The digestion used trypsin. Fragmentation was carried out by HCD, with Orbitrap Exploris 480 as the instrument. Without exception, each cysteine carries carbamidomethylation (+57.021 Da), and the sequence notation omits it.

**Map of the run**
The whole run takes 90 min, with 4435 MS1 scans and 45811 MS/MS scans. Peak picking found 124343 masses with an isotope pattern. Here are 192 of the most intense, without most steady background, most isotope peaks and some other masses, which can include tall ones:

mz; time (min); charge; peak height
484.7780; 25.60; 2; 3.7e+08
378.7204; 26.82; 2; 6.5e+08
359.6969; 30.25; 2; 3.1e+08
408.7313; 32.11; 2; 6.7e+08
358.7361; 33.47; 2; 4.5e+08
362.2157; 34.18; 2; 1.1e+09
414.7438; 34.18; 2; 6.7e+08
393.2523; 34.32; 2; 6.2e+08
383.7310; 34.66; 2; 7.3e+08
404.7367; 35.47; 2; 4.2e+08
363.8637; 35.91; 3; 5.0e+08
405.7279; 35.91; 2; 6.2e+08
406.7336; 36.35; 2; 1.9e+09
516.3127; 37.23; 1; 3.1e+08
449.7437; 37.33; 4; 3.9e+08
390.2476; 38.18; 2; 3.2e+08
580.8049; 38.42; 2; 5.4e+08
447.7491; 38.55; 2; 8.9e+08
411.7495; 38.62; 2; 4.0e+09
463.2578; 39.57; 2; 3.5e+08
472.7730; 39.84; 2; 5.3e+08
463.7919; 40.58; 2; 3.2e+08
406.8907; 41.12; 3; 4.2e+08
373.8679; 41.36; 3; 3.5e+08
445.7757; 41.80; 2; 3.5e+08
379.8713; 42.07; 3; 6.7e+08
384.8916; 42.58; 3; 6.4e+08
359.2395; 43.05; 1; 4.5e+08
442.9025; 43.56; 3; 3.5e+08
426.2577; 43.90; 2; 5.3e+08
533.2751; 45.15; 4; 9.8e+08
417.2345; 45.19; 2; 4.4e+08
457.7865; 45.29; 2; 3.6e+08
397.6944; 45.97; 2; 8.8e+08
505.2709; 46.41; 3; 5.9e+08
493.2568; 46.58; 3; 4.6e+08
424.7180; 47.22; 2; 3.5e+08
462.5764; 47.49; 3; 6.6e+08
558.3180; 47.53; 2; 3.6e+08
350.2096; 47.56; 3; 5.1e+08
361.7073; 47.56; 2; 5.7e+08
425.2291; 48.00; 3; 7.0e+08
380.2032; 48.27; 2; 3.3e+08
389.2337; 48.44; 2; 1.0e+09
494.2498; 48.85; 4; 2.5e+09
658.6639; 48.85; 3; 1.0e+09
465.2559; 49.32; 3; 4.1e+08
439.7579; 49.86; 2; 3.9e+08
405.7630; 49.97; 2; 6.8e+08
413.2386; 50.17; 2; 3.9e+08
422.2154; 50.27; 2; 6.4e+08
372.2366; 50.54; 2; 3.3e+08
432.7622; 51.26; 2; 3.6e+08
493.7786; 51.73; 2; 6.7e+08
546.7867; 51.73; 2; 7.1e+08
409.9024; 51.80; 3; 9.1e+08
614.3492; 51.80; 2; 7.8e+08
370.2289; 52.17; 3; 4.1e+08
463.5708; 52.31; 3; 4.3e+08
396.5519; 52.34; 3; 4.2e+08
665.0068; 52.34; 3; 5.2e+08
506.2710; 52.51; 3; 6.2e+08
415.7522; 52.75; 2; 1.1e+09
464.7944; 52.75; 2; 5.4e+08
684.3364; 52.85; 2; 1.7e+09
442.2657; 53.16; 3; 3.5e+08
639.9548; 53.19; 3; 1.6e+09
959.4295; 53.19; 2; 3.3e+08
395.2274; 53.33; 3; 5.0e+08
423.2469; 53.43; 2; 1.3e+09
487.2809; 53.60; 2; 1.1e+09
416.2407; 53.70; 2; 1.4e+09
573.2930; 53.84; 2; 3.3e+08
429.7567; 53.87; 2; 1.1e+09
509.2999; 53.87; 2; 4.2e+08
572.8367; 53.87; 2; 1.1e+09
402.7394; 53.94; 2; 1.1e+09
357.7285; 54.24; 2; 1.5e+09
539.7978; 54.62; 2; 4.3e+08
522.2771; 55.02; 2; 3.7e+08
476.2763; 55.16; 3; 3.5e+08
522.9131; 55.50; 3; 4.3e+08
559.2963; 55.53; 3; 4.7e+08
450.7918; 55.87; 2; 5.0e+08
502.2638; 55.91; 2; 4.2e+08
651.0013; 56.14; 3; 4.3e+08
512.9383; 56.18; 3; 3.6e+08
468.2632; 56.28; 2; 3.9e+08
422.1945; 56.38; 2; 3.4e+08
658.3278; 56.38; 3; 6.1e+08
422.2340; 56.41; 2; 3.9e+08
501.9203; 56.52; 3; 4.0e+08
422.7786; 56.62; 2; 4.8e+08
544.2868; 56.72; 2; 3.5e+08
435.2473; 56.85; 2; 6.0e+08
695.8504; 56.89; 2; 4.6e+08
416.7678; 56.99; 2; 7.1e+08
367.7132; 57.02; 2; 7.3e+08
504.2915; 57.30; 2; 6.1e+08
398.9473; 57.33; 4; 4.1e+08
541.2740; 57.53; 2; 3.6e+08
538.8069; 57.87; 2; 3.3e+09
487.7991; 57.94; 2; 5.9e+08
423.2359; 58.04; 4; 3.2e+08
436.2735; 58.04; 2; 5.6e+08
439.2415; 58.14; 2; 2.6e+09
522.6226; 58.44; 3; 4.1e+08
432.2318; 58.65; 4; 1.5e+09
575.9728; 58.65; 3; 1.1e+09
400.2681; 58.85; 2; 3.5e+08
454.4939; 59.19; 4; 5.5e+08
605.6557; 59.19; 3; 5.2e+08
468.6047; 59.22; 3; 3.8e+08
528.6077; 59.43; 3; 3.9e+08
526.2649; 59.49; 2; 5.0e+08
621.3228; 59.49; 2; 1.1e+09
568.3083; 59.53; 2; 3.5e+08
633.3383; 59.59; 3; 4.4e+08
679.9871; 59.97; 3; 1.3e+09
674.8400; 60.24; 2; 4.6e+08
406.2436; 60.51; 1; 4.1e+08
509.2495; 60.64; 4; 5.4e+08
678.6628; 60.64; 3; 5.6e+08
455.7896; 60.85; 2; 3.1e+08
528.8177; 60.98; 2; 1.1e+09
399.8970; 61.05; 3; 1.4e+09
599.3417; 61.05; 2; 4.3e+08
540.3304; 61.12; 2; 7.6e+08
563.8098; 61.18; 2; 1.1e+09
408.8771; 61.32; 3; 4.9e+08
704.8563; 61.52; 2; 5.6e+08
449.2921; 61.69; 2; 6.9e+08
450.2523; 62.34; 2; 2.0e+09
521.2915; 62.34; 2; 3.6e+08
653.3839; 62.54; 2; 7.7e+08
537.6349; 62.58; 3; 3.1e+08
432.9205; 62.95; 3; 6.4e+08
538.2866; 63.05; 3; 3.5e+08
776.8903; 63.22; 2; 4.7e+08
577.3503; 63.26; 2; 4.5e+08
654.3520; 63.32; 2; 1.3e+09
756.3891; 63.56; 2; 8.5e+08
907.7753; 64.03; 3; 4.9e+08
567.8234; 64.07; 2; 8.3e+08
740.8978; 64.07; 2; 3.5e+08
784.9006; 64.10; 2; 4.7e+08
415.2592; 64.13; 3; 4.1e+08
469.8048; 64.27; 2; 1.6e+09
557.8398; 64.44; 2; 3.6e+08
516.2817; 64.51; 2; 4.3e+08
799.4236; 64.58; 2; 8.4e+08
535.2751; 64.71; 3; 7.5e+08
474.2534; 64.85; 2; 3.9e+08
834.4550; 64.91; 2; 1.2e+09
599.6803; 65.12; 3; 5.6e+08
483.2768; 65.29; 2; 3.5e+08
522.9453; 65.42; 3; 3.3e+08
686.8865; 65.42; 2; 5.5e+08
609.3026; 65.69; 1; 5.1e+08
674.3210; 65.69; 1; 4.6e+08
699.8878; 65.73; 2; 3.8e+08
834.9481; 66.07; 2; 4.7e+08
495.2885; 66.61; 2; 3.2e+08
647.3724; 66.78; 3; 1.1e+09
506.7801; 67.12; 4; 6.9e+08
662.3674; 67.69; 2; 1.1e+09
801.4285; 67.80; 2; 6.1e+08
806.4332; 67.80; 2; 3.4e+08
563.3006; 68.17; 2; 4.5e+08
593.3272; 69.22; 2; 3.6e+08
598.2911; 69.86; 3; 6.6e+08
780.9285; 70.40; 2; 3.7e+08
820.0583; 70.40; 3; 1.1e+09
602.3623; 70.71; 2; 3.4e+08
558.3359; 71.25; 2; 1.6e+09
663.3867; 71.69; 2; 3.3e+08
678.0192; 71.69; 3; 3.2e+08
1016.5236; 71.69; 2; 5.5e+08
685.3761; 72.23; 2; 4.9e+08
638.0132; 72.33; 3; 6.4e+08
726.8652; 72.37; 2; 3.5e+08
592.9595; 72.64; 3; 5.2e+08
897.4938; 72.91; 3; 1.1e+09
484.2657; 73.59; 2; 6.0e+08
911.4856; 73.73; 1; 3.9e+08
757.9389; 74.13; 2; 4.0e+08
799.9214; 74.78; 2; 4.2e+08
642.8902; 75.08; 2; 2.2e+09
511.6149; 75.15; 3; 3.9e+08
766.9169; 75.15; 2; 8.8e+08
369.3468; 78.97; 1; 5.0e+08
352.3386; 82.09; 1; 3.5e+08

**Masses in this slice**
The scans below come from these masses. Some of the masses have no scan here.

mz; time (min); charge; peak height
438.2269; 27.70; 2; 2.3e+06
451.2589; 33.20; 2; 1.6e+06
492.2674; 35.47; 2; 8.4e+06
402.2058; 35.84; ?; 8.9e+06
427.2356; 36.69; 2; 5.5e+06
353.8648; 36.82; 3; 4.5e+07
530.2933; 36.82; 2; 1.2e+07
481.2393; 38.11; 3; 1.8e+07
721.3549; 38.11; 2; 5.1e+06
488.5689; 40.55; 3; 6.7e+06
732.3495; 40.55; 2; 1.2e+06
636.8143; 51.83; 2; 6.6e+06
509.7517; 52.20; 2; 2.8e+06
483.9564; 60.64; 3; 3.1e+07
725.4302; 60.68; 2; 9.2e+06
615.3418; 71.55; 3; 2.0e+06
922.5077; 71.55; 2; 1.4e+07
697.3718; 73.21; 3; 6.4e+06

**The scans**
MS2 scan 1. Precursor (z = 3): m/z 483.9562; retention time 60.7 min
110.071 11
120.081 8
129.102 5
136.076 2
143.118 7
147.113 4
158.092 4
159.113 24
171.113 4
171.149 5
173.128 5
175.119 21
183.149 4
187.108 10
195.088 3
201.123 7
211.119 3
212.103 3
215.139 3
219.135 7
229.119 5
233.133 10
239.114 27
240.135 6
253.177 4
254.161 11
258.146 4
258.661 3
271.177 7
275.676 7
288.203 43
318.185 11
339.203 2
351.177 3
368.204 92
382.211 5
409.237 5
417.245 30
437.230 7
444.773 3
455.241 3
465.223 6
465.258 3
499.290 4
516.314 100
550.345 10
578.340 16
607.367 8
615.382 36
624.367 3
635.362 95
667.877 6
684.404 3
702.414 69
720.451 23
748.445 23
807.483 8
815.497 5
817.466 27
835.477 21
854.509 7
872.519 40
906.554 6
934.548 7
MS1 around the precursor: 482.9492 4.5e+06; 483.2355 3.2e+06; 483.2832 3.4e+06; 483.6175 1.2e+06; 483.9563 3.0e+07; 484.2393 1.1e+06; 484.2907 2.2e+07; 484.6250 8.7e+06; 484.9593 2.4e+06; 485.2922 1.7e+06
Peptide: RPNPLGLSVVELR, very high
What each peak is: LG-CO internal (143.118), y1-NH3 (158.092), SV-CO internal (159.113), LG internal (171.113), LS-CO internal (173.128), y1 (175.119), SV internal (187.108), LS internal (201.123), PN internal (212.103), VE internal (229.119), b4^2 (233.133), GLS-H2O internal (240.135), b2 (254.161), GLS internal (258.146), y4^2 (258.661), y2-NH3 (271.177), y2 (288.203), b6^2 (318.185), b3-NH3 (351.177), b3 (368.204), NPLG internal (382.211), b8-H2O^2 (409.237), y3 (417.245), b4 (465.258), y4-NH3 (499.290), y4 (516.314), a5 (550.345), b5 (578.340), a6 (607.367), y5 (615.382), b6 (635.362), y6-H2O (684.404), y6 (702.414), a7 (720.451), b7 (748.445), a8 (807.483), y7 (815.497), b8-H2O (817.466), b8 (835.477), y8-H2O (854.509), y8 (872.519), a9 (906.554), b9 (934.548)

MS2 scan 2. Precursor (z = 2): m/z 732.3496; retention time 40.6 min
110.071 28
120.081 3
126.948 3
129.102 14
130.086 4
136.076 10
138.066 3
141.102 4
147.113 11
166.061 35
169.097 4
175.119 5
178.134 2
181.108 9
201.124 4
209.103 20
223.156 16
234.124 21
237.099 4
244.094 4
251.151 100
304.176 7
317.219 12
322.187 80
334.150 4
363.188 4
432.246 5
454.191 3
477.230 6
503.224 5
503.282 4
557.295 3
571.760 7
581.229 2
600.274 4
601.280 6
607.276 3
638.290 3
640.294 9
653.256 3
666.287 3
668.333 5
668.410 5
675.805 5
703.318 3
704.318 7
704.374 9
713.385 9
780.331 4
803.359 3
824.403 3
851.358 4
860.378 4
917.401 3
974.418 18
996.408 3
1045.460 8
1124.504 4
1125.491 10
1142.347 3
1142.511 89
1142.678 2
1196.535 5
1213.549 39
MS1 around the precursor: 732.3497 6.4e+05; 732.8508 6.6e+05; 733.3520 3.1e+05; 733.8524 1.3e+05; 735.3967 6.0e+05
Peptide: IHAPAGGGYYNSEK, very high
What each peak is: H immonium (110.071), y1-H2O (129.102), y1-NH3 (130.086), Y immonium (136.076), AP-CO internal (141.102), y1 (147.113), AP internal (169.097), HA-CO internal (181.108), HA internal (209.103), a2 (223.156), b2 (251.151), b3-H2O (304.176), b3 (322.187), y3 (363.188), y4 (477.230), PAGGGY internal (503.224), y11^2 (571.760), y12^2 (607.276), y5 (640.294), y13^2 (675.805), y6 (803.359), b9 (824.403), y7 (860.378), y8 (917.401), y9 (974.418), y10 (1045.460), y11-H2O (1124.504), y11-NH3 (1125.491), y11 (1142.511), y12 (1213.549)

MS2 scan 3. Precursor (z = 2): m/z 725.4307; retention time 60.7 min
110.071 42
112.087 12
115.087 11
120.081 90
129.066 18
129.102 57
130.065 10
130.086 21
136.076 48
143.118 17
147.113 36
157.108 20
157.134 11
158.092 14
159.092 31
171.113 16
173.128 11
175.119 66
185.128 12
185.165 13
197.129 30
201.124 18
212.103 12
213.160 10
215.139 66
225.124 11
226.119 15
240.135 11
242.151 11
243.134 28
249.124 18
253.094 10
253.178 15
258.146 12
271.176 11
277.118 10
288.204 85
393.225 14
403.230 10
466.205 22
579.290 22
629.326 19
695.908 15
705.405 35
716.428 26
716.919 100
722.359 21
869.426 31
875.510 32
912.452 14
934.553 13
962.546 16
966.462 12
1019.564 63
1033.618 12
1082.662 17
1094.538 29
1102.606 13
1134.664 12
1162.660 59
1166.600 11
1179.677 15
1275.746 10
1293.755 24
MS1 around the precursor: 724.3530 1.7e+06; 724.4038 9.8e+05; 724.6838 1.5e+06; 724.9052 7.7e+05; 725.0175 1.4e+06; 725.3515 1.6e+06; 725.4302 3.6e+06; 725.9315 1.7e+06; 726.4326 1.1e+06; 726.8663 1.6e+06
The same neutral mass as scan 1, at another charge and at about the same time. Shared peaks include scan 1's b9, y1 and y2.
Peptide: RPNPLGLSVVELR, very high
What each peak is: R-NH3 immonium (112.087), y1-H2O (157.108), y1-NH3 (158.092), y1 (175.119), GLS-H2O internal (240.135), GLS internal (258.146), y2-NH3 (271.176), y2 (288.204), parent-H2O^2 (716.428), parent-NH3^2 (716.919), b9 (934.553), b10 (1033.618), y10 (1082.662), a11 (1134.664), b11 (1162.660), y11-NH3 (1179.677), b12 (1275.746), y12 (1293.755)

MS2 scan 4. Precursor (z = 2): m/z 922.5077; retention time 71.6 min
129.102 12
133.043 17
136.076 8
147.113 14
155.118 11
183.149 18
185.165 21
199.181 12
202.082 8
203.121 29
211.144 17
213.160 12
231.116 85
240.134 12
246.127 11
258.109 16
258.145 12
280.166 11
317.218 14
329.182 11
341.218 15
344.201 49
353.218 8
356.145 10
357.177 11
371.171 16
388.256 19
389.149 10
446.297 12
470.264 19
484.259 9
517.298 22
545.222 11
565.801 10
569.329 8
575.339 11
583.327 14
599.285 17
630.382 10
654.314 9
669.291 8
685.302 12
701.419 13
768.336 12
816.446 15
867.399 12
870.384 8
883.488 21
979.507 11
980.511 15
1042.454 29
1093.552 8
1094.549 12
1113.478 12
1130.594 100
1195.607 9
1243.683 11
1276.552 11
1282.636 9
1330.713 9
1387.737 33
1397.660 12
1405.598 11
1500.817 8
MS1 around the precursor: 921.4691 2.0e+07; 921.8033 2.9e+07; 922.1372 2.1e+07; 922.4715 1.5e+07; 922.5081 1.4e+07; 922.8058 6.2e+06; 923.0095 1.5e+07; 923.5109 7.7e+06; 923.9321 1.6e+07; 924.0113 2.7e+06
Peptide: VMLIGSLPEESIETVVK, very high
What each peak is: y1-H2O (129.102), y1 (147.113), a2 (203.121), b2 (231.116), IGS-H2O internal (240.134), IGS internal (258.145), b3 (344.201), PEE internal (356.145), y4 (446.297), y10^2 (565.801), y5 (575.339), b6-H2O (583.327), PEESIE internal (685.302), y10 (1130.594), y11 (1243.683), y12 (1330.713), y13 (1387.737), y14 (1500.817)
Likely co-fragmented peptide: VIQEVSNLPLCLDSTNYDAIEAGLK (3+, m/z 921.47): b2 (213.160), y3 (317.218), b3 (341.218), y4 (388.256), b4 (470.264), y5 (517.298), b5 (569.329), y6 (630.382), y7 (701.419), y8 (816.446), b8 (883.488), y9 (979.507), y10 (1093.552)

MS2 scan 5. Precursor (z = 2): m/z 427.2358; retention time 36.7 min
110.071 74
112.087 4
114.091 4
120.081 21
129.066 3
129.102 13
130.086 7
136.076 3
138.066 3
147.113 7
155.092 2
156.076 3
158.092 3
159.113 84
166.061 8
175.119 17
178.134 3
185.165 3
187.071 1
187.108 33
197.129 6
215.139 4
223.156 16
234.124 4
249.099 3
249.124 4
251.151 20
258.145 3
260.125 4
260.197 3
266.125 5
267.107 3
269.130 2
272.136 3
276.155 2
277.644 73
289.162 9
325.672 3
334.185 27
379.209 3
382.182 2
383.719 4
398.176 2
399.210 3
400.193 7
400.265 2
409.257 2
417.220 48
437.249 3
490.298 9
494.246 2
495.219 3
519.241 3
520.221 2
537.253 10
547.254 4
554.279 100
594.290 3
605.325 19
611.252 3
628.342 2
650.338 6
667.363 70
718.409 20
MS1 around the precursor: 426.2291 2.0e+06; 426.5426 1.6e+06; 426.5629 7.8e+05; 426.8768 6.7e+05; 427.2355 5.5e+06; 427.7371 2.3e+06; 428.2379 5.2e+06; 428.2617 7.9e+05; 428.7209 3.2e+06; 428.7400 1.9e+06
Peptide: SVIHQNR, very high
What each peak is: H immonium (110.071), R-NH3 immonium (112.087), y1-NH3 (158.092), a2 (159.113), y1 (175.119), b2 (187.108), IH-CO internal (223.156), IH internal (251.151), HQ internal (266.125), y4-NH3^2 (269.130), y2-NH3 (272.136), y4^2 (277.644), y2 (289.162), y5-NH3^2 (325.672), y5^2 (334.185), IHQ internal (379.209), y6^2 (383.719), y3-H2O (399.210), y3-NH3 (400.193), a4 (409.257), y3 (417.220), b4 (437.249), y4-NH3 (537.253), y4 (554.279), y5-NH3 (650.338), y5 (667.363)

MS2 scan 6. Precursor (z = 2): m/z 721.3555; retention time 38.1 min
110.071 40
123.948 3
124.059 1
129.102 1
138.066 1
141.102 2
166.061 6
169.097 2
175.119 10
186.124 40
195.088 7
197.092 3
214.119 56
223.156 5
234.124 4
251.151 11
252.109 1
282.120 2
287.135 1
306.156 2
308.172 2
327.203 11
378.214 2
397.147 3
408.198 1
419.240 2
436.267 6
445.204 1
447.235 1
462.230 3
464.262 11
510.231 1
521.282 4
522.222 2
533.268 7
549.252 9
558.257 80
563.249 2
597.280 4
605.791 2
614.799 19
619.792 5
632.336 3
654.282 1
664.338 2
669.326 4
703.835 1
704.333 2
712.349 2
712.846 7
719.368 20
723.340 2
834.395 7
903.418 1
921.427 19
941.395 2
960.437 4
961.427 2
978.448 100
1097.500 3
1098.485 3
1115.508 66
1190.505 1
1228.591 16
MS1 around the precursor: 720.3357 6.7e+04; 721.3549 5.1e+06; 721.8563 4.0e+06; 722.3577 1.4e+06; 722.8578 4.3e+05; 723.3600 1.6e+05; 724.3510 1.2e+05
Peptide: NVIHGSDSVASAER, very high
What each peak is: H immonium (110.071), y1 (175.119), a2 (186.124), HG internal (195.088), b2-NH3 (197.092), b2 (214.119), IH-CO internal (223.156), IH internal (251.151), HGS internal (282.120), y2-NH3 (287.135), IHG internal (308.172), b3 (327.203), HGSD internal (397.147), a4 (436.267), y4-NH3 (445.204), b4-NH3 (447.235), y4 (462.230), b4 (464.262), b5 (521.282), y5 (533.268), y11-H2O^2 (549.252), y11^2 (558.257), y12-H2O^2 (605.791), y12^2 (614.799), y6 (632.336), y13^2 (664.338), parent-H2O^2 (712.349), parent-NH3^2 (712.846), y7 (719.368), b7 (723.340), y8 (834.395), y9-H2O (903.418), y9 (921.427), y10-H2O (960.437), y10-NH3 (961.427), y10 (978.448), y11-H2O (1097.500), y11-NH3 (1098.485), y11 (1115.508), y12 (1228.591)

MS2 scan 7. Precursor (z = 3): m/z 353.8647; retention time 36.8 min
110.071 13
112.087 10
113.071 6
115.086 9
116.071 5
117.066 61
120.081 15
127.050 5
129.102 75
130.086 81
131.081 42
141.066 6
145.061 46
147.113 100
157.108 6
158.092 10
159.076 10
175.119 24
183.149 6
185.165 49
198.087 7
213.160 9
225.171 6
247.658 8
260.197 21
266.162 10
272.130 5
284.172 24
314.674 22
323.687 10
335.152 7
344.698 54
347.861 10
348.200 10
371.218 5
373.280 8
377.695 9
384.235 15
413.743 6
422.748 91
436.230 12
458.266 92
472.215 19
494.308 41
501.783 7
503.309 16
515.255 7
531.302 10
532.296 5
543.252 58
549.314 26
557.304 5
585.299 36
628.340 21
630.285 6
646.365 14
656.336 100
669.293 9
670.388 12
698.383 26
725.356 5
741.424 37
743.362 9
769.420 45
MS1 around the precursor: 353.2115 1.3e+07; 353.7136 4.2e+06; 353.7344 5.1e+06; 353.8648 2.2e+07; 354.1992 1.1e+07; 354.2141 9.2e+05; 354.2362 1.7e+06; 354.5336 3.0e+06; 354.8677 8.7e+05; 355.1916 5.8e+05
Peptide: GSAGREELIK, very high
What each peak is: R-NH3 immonium (112.087), a2 (117.066), b2-H2O (127.050), y1-H2O (129.102), y1-NH3 (130.086), b2 (145.061), y1 (147.113), b3-H2O (198.087), y2 (260.197), b7-H2O^2 (335.152), parent-H2O^3 (347.861), y3 (373.280), y7-H2O^2 (413.743), y7^2 (422.748), y8^2 (458.266), GREE internal (472.215), y9^2 (501.783), b7-H2O (669.293)

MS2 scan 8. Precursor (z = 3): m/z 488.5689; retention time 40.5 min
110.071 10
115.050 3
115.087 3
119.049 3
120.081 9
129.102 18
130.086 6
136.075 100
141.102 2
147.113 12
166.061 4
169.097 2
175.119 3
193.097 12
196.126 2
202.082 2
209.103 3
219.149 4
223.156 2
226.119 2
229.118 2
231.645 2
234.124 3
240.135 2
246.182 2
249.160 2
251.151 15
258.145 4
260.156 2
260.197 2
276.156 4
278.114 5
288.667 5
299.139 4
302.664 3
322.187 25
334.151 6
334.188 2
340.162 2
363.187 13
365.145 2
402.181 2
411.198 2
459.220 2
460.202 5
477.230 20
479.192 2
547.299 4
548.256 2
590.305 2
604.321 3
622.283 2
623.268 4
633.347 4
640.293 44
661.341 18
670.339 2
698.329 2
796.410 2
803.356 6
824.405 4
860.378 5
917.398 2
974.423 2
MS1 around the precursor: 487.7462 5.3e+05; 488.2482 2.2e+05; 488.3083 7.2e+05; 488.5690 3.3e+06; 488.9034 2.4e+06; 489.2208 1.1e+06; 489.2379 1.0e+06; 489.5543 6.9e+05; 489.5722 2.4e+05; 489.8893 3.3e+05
The same neutral mass as scan 2, at another charge and at about the same time. Recurring here: scan 2's y1, y3, y4, y5, y6, y7, y8 and y9.
Peptide: IHAPAGGGYYNSEK, very high
What each peak is: H immonium (110.071), GG internal (115.050), y1-H2O (129.102), y1-NH3 (130.086), Y immonium (136.075), AP-CO internal (141.102), y1 (147.113), AP internal (169.097), NS internal (202.082), HA internal (209.103), a2 (223.156), PAG internal (226.119), APA internal (240.135), b2 (251.151), y2-H2O (258.145), y2 (276.156), YN internal (278.114), b7^2 (302.664), b3 (322.187), PAGGG internal (340.162), y3 (363.187), YNS internal (365.145), y6^2 (402.181), y4-H2O (459.220), y4-NH3 (460.202), y4 (477.230), b6 (547.299), b7 (604.321), y5-H2O (622.283), y5-NH3 (623.268), a8 (633.347), y5 (640.293), b8 (661.341), a9 (796.410), y6 (803.356), b9 (824.405), y7 (860.378), y8 (917.398), y9 (974.423)

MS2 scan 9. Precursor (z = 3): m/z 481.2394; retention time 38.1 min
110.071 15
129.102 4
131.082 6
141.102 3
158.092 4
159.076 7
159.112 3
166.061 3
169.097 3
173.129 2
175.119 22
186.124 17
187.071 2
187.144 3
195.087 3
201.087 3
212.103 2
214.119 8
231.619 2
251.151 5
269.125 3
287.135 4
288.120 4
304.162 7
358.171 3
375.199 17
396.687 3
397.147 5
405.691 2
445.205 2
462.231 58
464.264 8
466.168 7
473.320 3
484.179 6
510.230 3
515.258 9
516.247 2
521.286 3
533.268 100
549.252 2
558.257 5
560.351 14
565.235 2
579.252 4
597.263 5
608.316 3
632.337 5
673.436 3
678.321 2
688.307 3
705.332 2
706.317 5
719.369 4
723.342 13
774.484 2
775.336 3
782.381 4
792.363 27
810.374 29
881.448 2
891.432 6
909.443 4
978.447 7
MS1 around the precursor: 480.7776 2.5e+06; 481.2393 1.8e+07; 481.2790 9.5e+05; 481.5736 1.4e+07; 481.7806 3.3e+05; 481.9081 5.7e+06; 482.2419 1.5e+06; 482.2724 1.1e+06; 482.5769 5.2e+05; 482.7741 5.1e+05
The same neutral mass as scan 6, at another charge and at about the same time. The peaks in common include scan 6's b7, y1, y4, y5, y6, y7, y10 and y11^2.
Peptide: NVIHGSDSVASAER, very high
What each peak is: H immonium (110.071), AS-CO internal (131.082), y1-NH3 (158.092), AS internal (159.076), y1 (175.119), a2 (186.124), HG internal (195.087), AE internal (201.087), b2 (214.119), y4^2 (231.619), IH internal (251.151), y2-NH3 (287.135), SAE internal (288.120), y2 (304.162), y3-NH3 (358.171), y3 (375.199), b8-H2O^2 (396.687), HGSD internal (397.147), b8^2 (405.691), y4-NH3 (445.205), y4 (462.231), b4 (464.264), y5-H2O (515.258), y5-NH3 (516.247), b5 (521.286), y5 (533.268), y11-H2O^2 (549.252), y11^2 (558.257), b6 (608.316), y6 (632.337), b7-H2O (705.332), b7-NH3 (706.317), y7 (719.369), b7 (723.342), a8 (782.381), b8-H2O (792.363), b8 (810.374), a9 (881.448), b9-H2O (891.432), b9 (909.443), y10 (978.447)

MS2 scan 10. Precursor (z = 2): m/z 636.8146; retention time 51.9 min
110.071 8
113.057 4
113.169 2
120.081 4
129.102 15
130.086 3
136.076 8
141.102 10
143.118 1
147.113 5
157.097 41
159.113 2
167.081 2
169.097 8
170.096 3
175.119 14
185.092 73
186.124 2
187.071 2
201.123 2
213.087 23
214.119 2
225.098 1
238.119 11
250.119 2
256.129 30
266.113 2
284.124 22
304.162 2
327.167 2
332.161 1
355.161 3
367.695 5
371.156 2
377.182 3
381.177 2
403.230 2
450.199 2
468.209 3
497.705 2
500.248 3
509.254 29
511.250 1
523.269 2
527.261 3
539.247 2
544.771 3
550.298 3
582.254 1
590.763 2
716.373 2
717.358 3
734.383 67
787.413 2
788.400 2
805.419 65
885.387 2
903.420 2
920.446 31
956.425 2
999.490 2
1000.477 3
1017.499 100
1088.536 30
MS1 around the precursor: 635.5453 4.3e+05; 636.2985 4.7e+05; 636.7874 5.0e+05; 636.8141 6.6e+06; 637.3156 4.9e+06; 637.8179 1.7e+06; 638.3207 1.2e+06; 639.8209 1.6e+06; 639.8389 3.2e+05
Peptide: SPAPDAPSFVER, very high
What each peak is: F immonium (120.081), PA-CO internal (141.102), a2 (157.097), b2-H2O (167.081), PA internal (169.097), y1 (175.119), b2 (185.092), DA internal (187.071), PD internal (213.087), b3-H2O (238.119), b3 (256.129), APD internal (284.124), y2 (304.162), PSF internal (332.161), APDA internal (355.161), y6^2 (367.695), DAPS internal (371.156), PAPD internal (381.177), y3 (403.230), b5-H2O (450.199), b5 (468.209), y9-H2O^2 (500.248), y9^2 (509.254), a6 (511.250), b6 (539.247), y10^2 (544.771), y4 (550.298), y6-H2O (716.373), y6-NH3 (717.358), y6 (734.383), y7-H2O (787.413), y7-NH3 (788.400), y7 (805.419), y8-NH3 (903.420), y8 (920.446), y9-H2O (999.490), y9-NH3 (1000.477), y9 (1017.499), y10 (1088.536)

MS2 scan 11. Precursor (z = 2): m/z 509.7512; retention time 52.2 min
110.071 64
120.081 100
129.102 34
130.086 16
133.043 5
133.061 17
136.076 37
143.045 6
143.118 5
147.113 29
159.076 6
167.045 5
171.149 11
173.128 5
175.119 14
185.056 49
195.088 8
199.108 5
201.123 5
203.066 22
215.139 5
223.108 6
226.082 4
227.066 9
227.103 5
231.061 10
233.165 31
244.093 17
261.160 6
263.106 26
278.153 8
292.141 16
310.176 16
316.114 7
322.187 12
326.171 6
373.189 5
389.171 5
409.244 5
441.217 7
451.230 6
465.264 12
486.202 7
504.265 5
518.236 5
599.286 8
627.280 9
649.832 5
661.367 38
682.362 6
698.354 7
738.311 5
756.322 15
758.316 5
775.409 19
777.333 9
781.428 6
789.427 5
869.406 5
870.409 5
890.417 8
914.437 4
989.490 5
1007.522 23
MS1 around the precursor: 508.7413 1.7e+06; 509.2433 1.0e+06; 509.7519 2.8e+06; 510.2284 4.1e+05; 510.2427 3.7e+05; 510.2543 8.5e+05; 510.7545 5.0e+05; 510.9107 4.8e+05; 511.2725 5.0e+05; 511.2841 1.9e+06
Peptide: DQNPIEFR, very high
What each peak is: F immonium (120.081), y1 (175.119), b2-H2O (226.082), b2-NH3 (227.066), b2 (244.093), y2 (322.187), y3 (451.230), y5 (661.367), y6 (775.409)
Likely co-fragmented peptide: DDPGHPEVCIVYK (3+, m/z 510.24): y1 (147.113), b2 (231.061), y2 (310.176), y3 (409.244), y5 (682.362), y6 (781.428), y8 (1007.522)

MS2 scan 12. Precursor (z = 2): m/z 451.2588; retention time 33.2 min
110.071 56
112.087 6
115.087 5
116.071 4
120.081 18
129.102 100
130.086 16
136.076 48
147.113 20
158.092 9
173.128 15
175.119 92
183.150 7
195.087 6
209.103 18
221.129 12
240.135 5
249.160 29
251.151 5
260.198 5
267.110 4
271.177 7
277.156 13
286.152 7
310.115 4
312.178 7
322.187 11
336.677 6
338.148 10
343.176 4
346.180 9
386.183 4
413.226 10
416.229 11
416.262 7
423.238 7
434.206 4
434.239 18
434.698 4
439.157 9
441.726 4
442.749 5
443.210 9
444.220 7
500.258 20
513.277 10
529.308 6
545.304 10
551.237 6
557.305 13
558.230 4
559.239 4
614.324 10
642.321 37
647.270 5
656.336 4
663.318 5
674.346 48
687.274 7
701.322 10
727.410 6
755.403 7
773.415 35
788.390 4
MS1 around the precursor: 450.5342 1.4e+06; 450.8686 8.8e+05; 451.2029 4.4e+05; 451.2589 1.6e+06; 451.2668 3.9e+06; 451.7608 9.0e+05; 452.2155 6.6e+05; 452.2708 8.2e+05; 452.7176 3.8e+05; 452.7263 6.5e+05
Peptide: KVEELAGR, very high
What each peak is: R-NH3 immonium (112.087), y1-NH3 (158.092), y1 (175.119), y3-NH3 (286.152), y4 (416.262), parent-NH3^2 (442.749), EELA internal (443.210), y5 (545.304), y6-H2O (656.336), y6 (674.346), y7-H2O (755.403), y7 (773.415)

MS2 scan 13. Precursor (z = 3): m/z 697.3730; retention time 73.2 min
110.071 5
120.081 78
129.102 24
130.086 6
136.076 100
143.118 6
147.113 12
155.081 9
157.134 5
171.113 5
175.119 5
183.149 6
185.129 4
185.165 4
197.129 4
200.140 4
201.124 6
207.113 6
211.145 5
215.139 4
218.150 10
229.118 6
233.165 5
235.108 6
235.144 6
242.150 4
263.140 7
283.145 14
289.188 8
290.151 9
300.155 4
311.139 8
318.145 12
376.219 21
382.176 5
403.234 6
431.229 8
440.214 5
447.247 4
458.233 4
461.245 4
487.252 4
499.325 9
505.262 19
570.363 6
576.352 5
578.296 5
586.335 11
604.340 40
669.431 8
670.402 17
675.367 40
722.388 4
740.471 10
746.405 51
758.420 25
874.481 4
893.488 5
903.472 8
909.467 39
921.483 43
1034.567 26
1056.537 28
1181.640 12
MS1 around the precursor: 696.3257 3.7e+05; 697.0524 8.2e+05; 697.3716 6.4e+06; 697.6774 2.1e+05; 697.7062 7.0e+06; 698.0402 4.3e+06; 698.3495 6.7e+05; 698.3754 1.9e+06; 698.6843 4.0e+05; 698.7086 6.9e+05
Peptide: KNFTIPGYIFYAAVESAAK, very high
What each peak is: F immonium (120.081), y1-H2O (129.102), y1-NH3 (130.086), Y immonium (136.076), AV-CO internal (143.118), y1 (147.113), PG internal (155.081), AV internal (171.113), IP-CO internal (183.149), TI-H2O internal (197.129), y2-H2O (200.140), y2-NH3 (201.124), YA-CO internal (207.113), IP internal (211.145), TI internal (215.139), y2 (218.150), VE internal (229.118), YA internal (235.108), AAV internal (242.150), FY-CO internal (283.145), y3 (289.188), AVE internal (300.155), FY internal (311.139), PGY internal (318.145), y4 (376.219), FYA internal (382.176), IPGY internal (431.229), b8^2 (461.245), y5-H2O (487.252), y5 (505.262), a5 (576.352), PGYIF internal (578.296), b5-H2O (586.335), b5 (604.340), y7 (675.367), y8 (746.405), b7 (758.420), a8 (893.488), b8-H2O (903.472), y9 (909.467), b8 (921.483), b9 (1034.567), y10 (1056.537), b10 (1181.640)

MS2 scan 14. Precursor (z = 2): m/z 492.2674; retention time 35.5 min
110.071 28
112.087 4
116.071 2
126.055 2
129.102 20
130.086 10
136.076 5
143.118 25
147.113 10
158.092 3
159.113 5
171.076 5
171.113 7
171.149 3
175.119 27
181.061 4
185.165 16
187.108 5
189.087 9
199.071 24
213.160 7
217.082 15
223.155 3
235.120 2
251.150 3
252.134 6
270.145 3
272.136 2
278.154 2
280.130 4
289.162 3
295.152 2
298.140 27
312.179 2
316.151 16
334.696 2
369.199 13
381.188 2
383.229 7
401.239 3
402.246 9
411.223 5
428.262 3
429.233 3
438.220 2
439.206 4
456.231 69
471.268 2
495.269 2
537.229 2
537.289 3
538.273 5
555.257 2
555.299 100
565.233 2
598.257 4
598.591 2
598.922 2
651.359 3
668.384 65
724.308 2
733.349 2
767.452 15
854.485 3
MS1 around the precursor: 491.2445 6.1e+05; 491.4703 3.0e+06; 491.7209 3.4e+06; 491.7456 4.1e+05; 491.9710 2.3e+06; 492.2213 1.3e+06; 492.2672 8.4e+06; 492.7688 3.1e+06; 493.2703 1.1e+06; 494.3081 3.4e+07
Peptide: ESVIVSGHR, very high
What each peak is: H immonium (110.071), R-NH3 immonium (112.087), y1-NH3 (158.092), SV-CO internal (159.113), y1 (175.119), VI-CO internal (185.165), SV internal (187.108), a2 (189.087), b2-H2O (199.071), VI internal (213.160), b2 (217.082), y5^2 (278.154), y2-NH3 (295.152), b3-H2O (298.140), y2 (312.179), b3 (316.151), y6^2 (334.696), y3 (369.199), VSGH internal (381.188), a4 (401.239), b4-H2O (411.223), b4 (429.233), y4-H2O (438.220), y4-NH3 (439.206), y4 (456.231), y5-H2O (537.289), y5-NH3 (538.273), y5 (555.299), y6-NH3 (651.359), y6 (668.384), y7 (767.452), y8 (854.485)

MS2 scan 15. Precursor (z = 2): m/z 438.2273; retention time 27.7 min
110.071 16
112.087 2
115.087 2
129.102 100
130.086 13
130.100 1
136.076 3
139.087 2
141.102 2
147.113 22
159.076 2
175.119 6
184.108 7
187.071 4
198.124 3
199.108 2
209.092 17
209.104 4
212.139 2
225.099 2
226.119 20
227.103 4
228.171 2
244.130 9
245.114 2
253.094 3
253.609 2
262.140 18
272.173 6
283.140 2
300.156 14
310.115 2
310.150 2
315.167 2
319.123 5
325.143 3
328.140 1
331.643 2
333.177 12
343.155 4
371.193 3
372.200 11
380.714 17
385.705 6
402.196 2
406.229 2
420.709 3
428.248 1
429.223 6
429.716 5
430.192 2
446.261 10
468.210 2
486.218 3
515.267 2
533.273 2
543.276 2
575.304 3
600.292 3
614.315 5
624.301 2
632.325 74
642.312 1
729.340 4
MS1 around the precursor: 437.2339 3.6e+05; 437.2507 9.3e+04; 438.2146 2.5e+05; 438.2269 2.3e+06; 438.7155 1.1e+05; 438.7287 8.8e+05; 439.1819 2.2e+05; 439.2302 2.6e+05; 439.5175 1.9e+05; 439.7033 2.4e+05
Peptide: DKGELADK, very high
What each peak is: y1-H2O (129.102), y1-NH3 (130.086), y1 (147.113), GE-CO internal (159.076), GE internal (187.071), b2-H2O (226.119), b2-NH3 (227.103), b2 (244.130), y2-NH3 (245.114), y2 (262.140), b3-H2O (283.140), GEL internal (300.156), y3-H2O (315.167), y3 (333.177), GELA internal (371.193), y7-NH3^2 (372.200), y7^2 (380.714), a4 (402.196), y4-H2O (428.248), parent-H2O^2 (429.223), parent-NH3^2 (429.716), b4 (430.192), y4 (446.261), b5 (543.276), y5 (575.304), b6 (614.315), y6 (632.325), b7 (729.340)

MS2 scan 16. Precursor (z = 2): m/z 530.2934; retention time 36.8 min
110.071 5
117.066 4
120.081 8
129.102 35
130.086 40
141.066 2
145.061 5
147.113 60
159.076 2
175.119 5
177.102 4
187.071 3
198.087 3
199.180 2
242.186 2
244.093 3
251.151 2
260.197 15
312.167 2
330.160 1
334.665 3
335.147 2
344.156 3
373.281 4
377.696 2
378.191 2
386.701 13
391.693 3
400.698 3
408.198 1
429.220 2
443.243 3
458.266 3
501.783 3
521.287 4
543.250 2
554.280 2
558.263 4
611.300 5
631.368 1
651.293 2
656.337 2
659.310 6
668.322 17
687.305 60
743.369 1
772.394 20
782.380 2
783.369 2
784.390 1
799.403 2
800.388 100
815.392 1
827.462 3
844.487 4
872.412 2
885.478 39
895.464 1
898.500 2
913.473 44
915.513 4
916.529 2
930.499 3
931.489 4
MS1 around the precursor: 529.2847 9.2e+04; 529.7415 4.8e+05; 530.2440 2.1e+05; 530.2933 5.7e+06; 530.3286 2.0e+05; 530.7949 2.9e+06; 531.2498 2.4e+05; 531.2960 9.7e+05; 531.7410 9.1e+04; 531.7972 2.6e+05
The same neutral mass as scan 7, at another charge and at about the same time. Shared peaks include scan 7's b2, y1, y2, y3, y8^2 and y9^2.
Peptide: GSAGREELIK, very high
What each peak is: a2 (117.066), y1-H2O (129.102), y1-NH3 (130.086), SA-H2O internal (141.066), b2 (145.061), y1 (147.113), SA internal (159.076), b3-H2O (198.087), y2-H2O (242.186), y2 (260.197), b7-H2O^2 (335.147), b7^2 (344.156), y3 (373.281), b8-H2O^2 (391.693), b8^2 (400.698), b5 (429.220), y8^2 (458.266), y9^2 (501.783), parent-H2O^2 (521.287), b6 (558.263), y5 (631.368), a7 (659.310), b7 (687.305), a8 (772.394), b8-H2O (782.380), b8-NH3 (783.369), b8 (800.388), y7-NH3 (827.462), y7 (844.487), a9 (885.478), b9-H2O (895.464), y8-NH3 (898.500), b9 (913.473)

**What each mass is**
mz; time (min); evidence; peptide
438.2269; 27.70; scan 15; DKGELADK
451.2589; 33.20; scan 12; KVEELAGR
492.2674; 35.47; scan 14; ESVIVSGHR
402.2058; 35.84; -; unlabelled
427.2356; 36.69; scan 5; SVIHQNR
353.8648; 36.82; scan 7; GSAGREELIK
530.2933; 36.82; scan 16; GSAGREELIK
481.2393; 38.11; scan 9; NVIHGSDSVASAER
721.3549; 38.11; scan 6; NVIHGSDSVASAER
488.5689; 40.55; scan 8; IHAPAGGGYYNSEK
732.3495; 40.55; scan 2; IHAPAGGGYYNSEK
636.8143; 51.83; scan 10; SPAPDAPSFVER
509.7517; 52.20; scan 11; DQNPIEFR
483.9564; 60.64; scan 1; RPNPLGLSVVELR
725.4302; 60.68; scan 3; RPNPLGLSVVELR
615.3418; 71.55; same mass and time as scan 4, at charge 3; VMLIGSLPEESIETVVK
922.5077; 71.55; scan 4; VMLIGSLPEESIETVVK
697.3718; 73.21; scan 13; KNFTIPGYIFYAAVESAAK